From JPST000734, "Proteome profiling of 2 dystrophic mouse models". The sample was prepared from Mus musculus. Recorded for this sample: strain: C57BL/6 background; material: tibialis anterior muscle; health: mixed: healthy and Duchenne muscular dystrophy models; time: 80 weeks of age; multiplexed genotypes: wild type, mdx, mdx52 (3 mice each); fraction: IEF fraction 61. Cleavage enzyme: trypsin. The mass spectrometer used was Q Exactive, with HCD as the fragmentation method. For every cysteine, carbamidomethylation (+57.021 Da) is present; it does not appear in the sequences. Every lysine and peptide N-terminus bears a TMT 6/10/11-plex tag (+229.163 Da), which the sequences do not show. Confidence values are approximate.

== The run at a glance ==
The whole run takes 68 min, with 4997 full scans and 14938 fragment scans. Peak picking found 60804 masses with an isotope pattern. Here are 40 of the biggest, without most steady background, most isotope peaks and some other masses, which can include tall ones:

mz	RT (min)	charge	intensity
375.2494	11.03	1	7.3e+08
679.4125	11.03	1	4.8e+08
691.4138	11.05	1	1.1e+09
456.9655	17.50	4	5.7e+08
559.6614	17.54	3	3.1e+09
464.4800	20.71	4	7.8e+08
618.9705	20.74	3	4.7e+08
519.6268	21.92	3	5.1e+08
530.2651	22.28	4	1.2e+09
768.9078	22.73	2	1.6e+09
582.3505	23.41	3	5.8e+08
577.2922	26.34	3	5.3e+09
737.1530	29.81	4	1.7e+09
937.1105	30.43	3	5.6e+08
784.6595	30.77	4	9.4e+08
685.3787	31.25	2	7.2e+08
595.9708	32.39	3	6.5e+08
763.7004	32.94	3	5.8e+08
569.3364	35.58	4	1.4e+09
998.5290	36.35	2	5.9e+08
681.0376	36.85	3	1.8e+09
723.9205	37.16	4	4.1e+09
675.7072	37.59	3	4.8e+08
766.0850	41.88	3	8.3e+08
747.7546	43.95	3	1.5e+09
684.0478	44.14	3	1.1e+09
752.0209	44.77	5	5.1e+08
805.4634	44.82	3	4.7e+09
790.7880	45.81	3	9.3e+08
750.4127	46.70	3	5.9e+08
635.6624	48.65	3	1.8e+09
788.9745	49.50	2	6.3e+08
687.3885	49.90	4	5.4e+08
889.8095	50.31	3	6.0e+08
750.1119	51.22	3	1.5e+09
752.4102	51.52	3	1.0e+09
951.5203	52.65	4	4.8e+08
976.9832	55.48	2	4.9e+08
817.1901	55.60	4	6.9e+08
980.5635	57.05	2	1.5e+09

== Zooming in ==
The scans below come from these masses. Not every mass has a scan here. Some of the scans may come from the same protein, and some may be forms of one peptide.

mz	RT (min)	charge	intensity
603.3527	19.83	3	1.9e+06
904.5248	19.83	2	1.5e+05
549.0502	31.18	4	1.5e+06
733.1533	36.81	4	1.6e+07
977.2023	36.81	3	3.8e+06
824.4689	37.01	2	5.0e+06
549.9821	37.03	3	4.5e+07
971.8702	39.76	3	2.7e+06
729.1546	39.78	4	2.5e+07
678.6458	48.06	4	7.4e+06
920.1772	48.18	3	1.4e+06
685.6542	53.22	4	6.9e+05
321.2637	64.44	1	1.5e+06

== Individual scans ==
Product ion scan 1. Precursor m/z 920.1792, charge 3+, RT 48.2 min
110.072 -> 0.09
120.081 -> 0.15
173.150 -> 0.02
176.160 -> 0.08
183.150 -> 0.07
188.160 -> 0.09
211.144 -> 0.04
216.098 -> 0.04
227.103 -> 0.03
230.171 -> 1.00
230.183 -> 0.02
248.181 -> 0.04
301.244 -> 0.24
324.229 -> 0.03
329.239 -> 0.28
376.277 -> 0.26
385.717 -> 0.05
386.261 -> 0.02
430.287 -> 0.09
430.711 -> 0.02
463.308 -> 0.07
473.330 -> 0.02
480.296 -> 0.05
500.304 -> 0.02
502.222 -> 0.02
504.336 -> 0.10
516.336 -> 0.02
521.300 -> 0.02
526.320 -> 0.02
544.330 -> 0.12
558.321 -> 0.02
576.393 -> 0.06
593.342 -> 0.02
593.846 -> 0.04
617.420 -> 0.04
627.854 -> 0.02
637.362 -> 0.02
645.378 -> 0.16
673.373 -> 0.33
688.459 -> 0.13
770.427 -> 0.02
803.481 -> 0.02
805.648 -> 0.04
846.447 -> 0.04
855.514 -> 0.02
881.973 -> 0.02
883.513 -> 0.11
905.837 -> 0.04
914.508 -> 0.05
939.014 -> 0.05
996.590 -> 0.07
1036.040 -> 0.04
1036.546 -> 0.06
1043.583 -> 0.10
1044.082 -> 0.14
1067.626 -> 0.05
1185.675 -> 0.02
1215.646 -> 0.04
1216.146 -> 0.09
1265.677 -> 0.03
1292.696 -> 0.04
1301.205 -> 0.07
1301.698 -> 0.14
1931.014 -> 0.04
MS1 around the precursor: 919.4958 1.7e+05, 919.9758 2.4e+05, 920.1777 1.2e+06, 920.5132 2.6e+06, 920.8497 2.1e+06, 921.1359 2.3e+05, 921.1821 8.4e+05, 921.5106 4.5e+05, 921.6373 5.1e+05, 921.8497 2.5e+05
Assigned peaks: 376.28 = y1 +K, 504.34 = y2 +Q, 617.42 = y3 +L, 688.46 = y4 +A, 803.48 = y5 +D, 480.30 = y6 2+ +R, 1185.68 = y8 +PE, 593.34 = y8 2+, 846.45 = y13 2+, 881.97 = y14 2+ +A, 1043.58 = y17 2+ +PIL, 1215.65 = y20 2+ +TNE, 329.24 = b1 +V, 430.29 = b2 +T, 544.33 = b3 +N, 673.37 = b4 +E, 770.43 = b5 +P, 883.51 = b6 +I, 996.59 = b7 +L, 1067.63 = b8 +A, 1036.04 = b17 2+, 627.85 = y9-H2O 2+, 526.32 = b3-H2O, 301.24 = a1, 516.34 = a3, 645.38 = a4, 855.51 = a6, 914.51 = p-NH3 3+, 183.15 = int(PI-CO), 211.14 = int(PI), 216.10 = int(TN), 227.10 = int(EP), 324.23 = int(PIL), 120.08 = imm F, 230.17 = intact tag, 1036.55 = b17 2+ iso1, 1044.08 = y17 2+ iso1, 1216.15 = y20 2+ iso1
Best hit: VTNEPILAFSQGSPERDALQK
Est. probability: 0.99
Protein: Delta-1-pyrroline-5-carboxylate dehydrogenase, mitochondrial (Aldh4a1, Q8CHT0)

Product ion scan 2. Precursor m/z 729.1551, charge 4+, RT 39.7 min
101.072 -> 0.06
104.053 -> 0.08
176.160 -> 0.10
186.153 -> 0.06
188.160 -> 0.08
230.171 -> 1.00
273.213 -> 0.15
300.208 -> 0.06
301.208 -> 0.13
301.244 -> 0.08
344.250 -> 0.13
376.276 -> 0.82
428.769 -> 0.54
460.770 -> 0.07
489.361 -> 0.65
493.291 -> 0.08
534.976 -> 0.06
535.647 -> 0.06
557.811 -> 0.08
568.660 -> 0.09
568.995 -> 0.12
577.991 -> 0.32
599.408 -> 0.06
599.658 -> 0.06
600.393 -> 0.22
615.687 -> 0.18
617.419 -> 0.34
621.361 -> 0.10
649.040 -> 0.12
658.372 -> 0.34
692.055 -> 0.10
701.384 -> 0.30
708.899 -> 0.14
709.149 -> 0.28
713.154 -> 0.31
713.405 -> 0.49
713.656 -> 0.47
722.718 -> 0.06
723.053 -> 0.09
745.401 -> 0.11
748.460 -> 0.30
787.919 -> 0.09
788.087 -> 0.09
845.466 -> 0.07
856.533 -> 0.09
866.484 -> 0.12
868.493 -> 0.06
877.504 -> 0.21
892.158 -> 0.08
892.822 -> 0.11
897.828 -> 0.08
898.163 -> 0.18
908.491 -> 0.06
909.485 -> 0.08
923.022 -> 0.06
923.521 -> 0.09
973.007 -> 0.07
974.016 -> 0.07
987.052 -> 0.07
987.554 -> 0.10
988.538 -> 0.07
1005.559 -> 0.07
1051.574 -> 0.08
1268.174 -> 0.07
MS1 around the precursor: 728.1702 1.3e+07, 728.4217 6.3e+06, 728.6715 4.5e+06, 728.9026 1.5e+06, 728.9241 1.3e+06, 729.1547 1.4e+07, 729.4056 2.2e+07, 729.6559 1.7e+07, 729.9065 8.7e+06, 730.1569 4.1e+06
Assigned peaks: 376.28 = y1 +K, 489.36 = y2 +L, 617.42 = y3 +Q, 748.46 = y4 +M, 877.50 = y5 +E, 1005.56 = y6 +Q, 868.49 = y10 2+, 301.21 = b1 +A, 460.77 = b4 2+ +M[Oxidation]KD, 722.72 = b12 3+, 599.41 = y3-H2O, 600.39 = y3-NH3, 987.55 = y6-H2O, 988.54 = y6-NH3, 856.53 = b4-CH4SO, 273.21 = a1, 713.15 = p-CH4SO 4+, 101.07 = imm Q, 104.05 = imm M, 230.17 = intact tag, 713.41 = p-CH4SO 4+ iso1, 713.66 = p-CH4SO 4+ iso2, 723.05 = b12 3+ iso1
Best hit: AM[Oxidation]KDEEKMELQEMQLK
Est. probability: 0.95
Protein: Tropomyosin beta chain (Tpm2, P58774)

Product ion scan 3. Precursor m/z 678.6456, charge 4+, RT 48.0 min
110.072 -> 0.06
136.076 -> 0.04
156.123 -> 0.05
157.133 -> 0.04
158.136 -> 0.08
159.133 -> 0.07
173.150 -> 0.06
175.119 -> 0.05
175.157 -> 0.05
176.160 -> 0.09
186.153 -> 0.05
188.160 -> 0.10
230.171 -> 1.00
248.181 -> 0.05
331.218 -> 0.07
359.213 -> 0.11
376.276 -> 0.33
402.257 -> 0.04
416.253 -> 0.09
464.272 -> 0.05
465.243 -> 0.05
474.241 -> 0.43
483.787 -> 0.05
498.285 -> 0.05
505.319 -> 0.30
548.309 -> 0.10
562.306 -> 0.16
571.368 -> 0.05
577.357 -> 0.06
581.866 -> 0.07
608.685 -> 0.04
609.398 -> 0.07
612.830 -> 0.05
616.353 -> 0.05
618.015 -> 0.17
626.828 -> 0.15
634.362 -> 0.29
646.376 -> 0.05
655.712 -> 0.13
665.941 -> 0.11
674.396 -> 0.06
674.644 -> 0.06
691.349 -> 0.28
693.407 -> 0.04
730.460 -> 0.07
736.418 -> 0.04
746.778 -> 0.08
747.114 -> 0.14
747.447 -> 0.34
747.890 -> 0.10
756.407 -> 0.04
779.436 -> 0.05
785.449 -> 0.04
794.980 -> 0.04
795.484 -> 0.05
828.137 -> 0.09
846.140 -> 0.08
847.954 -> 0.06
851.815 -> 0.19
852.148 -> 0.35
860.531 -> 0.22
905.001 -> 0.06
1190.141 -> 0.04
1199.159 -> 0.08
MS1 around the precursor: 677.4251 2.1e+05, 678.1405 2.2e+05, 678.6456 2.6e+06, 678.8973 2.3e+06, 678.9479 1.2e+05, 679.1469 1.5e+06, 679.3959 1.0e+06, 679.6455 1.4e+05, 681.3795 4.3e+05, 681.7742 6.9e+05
Assigned peaks: 376.28 = y1 +K, 505.32 = y2 +E, 634.36 = y3 +E, 747.45 = y4 +L, 860.53 = y5 +L, 609.40 = y6 2+ +K, 665.94 = y7 2+ +I, 730.46 = y8 2+ +E, 794.98 = y9 2+ +E, 746.78 = y12 3+ +KYE, 359.21 = b1 +E, 474.24 = b2 +D, 416.25 = b3 2+ +K, 562.31 = b5 2+ +YE, 626.83 = b6 2+ +E, 691.35 = b7 2+ +E, 747.89 = b8 2+ +I, 618.02 = b9 3+ +K, 655.71 = b10 3+ +L, 693.41 = b11 3+ +L, 736.42 = b12 3+ +E, 779.44 = b13 3+ +E, 616.35 = y3-H2O, 331.22 = a1, 136.08 = imm Y, 230.17 = intact tag, 747.11 = y12 3+ iso1, 795.48 = y9 2+ iso1
Best hit: EDKYEEEIKLLEEK
Est. probability: 0.99
Protein: Tropomyosin beta chain (Tpm2, P58774)

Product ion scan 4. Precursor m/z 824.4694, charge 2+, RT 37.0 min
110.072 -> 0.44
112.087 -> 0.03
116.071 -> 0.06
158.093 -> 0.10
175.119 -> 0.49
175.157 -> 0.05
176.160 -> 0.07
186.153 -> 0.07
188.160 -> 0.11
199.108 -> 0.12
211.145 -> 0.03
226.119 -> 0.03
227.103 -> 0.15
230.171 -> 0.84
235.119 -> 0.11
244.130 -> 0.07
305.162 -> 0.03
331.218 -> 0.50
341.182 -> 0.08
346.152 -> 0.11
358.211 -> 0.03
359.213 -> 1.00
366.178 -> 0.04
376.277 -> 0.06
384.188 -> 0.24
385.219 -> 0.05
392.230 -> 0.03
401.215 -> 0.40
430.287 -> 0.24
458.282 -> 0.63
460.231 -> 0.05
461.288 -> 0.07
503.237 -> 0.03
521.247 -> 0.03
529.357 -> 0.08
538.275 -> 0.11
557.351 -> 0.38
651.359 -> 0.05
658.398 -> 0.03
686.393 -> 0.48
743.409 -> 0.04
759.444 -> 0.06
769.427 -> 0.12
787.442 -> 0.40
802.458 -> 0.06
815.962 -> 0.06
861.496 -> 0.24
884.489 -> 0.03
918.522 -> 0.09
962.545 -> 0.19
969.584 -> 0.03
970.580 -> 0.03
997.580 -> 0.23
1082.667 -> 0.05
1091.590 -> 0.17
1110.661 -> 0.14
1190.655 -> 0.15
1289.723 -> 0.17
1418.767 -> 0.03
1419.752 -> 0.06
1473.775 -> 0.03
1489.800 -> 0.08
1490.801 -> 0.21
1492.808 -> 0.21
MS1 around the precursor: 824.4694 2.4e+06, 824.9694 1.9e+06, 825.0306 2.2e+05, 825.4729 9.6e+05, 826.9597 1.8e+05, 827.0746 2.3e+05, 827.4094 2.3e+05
Assigned peaks: 175.12 = y1 +R, 401.22 = y3 +PE, 538.28 = y4 +H, 651.36 = y5 +L, 861.50 = y7 +PL, 962.55 = y8 +T, 1091.59 = y9 +E, 1190.66 = y10 +V, 1289.72 = y11 +V, 359.21 = b1 +E, 458.28 = b2 +V, 557.35 = b3 +V, 686.39 = b4 +E, 787.44 = b5 +T, 884.49 = b6 +P, 997.58 = b7 +L, 1110.66 = b8 +L, 158.09 = y1-NH3, 384.19 = y3-NH3, 521.25 = y4-NH3, 769.43 = b5-H2O, 331.22 = a1, 430.29 = a2, 529.36 = a3, 658.40 = a4, 759.44 = a5, 969.58 = a7, 1082.67 = a8, 815.96 = p-NH3 2+, 199.11 = int(TP), 211.15 = int(PL), 227.10 = int(PE), 235.12 = int(HP), 461.29 = int(PLLH), 110.07 = imm H, 112.09 = imm R-NH3, 230.17 = intact tag, 970.58 = a7 iso1
Best hit: EVVETPLLHPER
Est. probability: 0.99
Protein: 26S proteasome regulatory subunit 7 (Psmc2, P46471)

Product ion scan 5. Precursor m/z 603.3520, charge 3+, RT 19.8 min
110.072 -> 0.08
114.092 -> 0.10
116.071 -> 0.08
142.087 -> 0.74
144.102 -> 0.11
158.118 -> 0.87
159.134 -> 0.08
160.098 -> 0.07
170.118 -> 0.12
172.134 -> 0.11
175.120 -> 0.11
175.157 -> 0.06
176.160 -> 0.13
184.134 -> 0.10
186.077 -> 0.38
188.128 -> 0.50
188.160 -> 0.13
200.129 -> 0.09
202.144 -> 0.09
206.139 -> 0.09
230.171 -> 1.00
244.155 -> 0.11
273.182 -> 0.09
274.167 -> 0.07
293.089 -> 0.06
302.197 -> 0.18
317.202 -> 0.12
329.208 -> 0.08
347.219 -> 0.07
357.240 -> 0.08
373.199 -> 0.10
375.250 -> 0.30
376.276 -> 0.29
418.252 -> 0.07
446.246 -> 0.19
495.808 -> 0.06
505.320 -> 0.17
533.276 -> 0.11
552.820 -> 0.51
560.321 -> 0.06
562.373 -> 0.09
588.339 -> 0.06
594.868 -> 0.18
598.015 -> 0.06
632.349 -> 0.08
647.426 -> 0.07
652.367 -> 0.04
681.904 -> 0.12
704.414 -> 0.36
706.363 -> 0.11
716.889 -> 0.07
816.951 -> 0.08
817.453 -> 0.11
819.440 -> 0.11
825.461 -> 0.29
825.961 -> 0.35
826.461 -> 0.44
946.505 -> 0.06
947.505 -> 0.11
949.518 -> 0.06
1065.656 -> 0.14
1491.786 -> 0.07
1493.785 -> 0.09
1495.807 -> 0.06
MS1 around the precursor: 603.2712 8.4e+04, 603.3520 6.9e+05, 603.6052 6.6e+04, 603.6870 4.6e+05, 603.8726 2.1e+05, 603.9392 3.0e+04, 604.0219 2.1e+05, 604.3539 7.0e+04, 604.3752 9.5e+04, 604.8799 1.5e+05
Assigned peaks: 376.28 = y1 +K, 505.32 = y2 +E, 704.41 = y4 +AQ, 819.44 = y5 +D, 681.90 = y8 2+ +SVK, 317.20 = b1 +S, 446.25 = b2 +E, 533.28 = b3 +S, 632.35 = b4 +V, 552.82 = b6 2+ +KD, 588.34 = b7 2+ +A, 652.37 = b8 2+ +Q, 716.89 = b9 2+ +E, 244.16 = y2-H2O 2+, 418.25 = a2, 230.17 = intact tag
Best hit: SESVKDAQEK
Est. probability: 0.99
Protein: Tropomyosin beta chain (Tpm2, P58774)

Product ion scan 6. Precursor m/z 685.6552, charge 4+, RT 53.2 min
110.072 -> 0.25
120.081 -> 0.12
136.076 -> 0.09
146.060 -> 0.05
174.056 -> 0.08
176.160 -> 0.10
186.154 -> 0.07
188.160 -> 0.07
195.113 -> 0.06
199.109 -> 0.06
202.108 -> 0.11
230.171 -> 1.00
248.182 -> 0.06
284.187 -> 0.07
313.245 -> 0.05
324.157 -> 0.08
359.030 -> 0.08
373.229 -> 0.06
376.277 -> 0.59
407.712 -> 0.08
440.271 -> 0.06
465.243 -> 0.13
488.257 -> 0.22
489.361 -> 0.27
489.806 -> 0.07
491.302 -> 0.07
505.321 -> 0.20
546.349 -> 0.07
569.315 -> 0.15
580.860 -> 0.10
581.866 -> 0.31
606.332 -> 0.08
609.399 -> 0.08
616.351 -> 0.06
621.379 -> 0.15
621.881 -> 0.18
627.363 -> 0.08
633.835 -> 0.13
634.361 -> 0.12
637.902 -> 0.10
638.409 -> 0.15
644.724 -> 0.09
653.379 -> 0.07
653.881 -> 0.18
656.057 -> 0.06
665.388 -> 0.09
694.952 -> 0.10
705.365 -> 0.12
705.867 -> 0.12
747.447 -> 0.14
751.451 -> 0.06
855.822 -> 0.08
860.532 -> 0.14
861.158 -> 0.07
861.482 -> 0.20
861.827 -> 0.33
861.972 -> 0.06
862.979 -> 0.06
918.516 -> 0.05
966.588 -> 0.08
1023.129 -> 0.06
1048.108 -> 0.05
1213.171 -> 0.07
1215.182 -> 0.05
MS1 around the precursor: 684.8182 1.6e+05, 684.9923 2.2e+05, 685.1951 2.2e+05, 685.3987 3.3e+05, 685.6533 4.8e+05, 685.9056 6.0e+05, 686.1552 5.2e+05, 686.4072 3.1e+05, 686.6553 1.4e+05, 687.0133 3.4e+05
Against scan 3, the neutral mass is about 28.04 Da heavier. Recurring here: scan 3's y1, y2, y3, y4, y5 and y6 2+. Moved by the same mass, divided by the ion's charge: scan 3's b7 2+ to 705.37, b9 3+ to 627.36.
Assigned peaks: 376.28 = y1 +K, 505.32 = y2 +E, 634.36 = y3 +E, 747.45 = y4 +L, 860.53 = y5 +L, 609.40 = y6 2+ +K, 751.45 = y12 3+, 373.23 = b1 +E[Methyl], 488.26 = b2 +D, 569.32 = b5 2+ +KYE, 633.84 = b6 2+ +E, 705.37 = b7 2+ +E[Methyl], 627.36 = b9 3+ +IK, 616.35 = y3-H2O, 136.08 = imm Y, 230.17 = intact tag, 705.87 = b7 2+ iso1
Best hit: E[Methyl]DKYEEE[Methyl]IKLLEEK
Est. probability: 0.80
Competing matches: E[Methyl]DKYEE[Methyl]EIKLLEEK - 0.05
Protein: Tropomyosin beta chain (Tpm2, P58774)

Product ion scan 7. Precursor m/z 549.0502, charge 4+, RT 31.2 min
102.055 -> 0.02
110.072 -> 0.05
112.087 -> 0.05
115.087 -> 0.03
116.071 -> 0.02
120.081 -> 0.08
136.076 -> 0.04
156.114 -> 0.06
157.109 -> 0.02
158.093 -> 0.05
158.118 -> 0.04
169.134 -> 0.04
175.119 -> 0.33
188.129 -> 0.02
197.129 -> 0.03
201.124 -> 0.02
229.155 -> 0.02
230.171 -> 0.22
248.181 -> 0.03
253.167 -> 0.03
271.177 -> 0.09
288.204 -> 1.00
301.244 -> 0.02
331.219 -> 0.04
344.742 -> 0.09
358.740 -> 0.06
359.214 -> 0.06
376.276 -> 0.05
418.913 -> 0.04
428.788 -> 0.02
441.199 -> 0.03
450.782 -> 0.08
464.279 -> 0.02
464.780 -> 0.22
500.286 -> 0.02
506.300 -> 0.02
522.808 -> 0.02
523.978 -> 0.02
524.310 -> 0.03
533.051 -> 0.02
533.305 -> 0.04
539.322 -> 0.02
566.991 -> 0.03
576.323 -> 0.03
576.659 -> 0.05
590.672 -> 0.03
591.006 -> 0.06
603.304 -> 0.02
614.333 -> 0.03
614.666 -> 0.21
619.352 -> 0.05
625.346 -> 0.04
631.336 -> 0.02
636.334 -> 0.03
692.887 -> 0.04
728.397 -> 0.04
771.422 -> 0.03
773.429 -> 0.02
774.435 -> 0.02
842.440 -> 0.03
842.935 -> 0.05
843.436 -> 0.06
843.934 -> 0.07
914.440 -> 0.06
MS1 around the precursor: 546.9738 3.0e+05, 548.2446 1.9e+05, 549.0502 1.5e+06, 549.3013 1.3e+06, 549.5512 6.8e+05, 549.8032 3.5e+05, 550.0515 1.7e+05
Assigned peaks: 175.12 = y1 +R, 288.20 = y2 +I, 728.40 = y6, 359.21 = b1 +E, 358.74 = b2 2+ +K, 464.78 = b4 2+ +PD, 157.11 = y1-H2O, 158.09 = y1-NH3, 271.18 = y2-NH3, 331.22 = a1, 533.05 = p-CH4SO 4+, 169.13 = int(PV-CO), 197.13 = int(PV), 441.20 = int(PVED), 102.06 = imm E, 112.09 = imm R-NH3, 120.08 = imm F, 230.17 = intact tag, 533.31 = p-CH4SO 4+ iso1
Best hit: EKPDM[Oxidation]SRFPVEDIR
Est. probability: 0.99
Protein: Translation factor Guf1, mitochondrial (Guf1, Q8C3X4)

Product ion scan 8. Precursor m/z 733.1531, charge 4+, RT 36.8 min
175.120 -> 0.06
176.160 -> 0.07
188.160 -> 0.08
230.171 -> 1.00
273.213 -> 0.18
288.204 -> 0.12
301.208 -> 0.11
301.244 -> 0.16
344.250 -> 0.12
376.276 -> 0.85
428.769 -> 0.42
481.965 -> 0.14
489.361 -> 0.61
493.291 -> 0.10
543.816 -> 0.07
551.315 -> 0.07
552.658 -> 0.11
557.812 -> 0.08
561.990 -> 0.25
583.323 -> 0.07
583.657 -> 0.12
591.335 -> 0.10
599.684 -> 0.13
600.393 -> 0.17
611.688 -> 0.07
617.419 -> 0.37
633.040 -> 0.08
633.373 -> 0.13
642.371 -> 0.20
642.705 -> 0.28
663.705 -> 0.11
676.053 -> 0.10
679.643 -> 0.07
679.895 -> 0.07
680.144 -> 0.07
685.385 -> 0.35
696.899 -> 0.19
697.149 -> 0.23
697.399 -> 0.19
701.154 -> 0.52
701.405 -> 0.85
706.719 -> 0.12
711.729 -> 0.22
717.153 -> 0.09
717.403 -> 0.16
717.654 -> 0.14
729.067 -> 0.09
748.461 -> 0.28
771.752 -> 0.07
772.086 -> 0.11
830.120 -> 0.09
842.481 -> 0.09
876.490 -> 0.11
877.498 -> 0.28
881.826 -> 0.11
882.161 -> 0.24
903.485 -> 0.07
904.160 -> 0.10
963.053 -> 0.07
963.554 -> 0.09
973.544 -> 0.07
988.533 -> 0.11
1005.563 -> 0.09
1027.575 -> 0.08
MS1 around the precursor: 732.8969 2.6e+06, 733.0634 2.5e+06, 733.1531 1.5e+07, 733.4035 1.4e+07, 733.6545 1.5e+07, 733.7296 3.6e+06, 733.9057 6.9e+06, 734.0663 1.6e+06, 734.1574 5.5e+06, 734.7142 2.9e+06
Relative to scan 2, this peptide measures about 15.99 Da heavier. The peaks in common include that scan's b1, y1, y2, y3, y4, y5 and y6. Moved by the same mass, divided by the ion's charge: scan 2's y10 2+ to 876.49.
Assigned peaks: 376.28 = y1 +K, 489.36 = y2 +L, 617.42 = y3 +Q, 748.46 = y4 +M, 877.50 = y5 +E, 1005.56 = y6 +Q, 876.49 = y10 2+, 301.21 = b1 +A, 600.39 = y3-NH3, 988.53 = y6-NH3, 551.32 = y7-NH3 2+, 273.21 = a1, 717.15 = p-CH4SO 4+, 230.17 = intact tag, 717.40 = p-CH4SO 4+ iso1, 717.65 = p-CH4SO 4+ iso2
Best hit: AM[Oxidation]KDEEKM[Oxidation]ELQEMQLK
Est. probability: 0.99
Protein: Tropomyosin beta chain (Tpm2, P58774)

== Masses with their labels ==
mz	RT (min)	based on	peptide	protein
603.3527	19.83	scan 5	SESVKDAQEK	Tpm2
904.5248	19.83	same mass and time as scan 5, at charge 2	SESVKDAQEK	Tpm2
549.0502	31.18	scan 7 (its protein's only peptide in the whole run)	EKPDM[Oxidation]SRFPVEDIR	Guf1 (rests on one peptide)
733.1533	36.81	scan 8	AM[Oxidation]KDEEKM[Oxidation]ELQEMQLK	Tpm2
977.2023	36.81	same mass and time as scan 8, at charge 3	AM[Oxidation]KDEEKM[Oxidation]ELQEMQLK	Tpm2
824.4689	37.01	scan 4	EVVETPLLHPER	Psmc2
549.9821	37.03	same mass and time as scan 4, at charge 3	EVVETPLLHPER	Psmc2
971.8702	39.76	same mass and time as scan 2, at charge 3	AM[Oxidation]KDEEKMELQEMQLK	Tpm2
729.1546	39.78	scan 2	AM[Oxidation]KDEEKMELQEMQLK	Tpm2
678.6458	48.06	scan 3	EDKYEEEIKLLEEK	Tpm2
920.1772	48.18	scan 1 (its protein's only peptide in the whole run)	VTNEPILAFSQGSPERDALQK	Aldh4a1 (rests on one peptide)
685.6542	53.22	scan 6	E[Methyl]DKYEEE[Methyl]IKLLEEK (site uncertain)	Tpm2
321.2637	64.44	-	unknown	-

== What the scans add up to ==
- Scans 2, 3, 5, 6 and 8: 3 peptides of Tropomyosin beta chain (Tpm2, P58774). These scans cover residues 61-70, 134-149 and 218-231 of its 284 residues.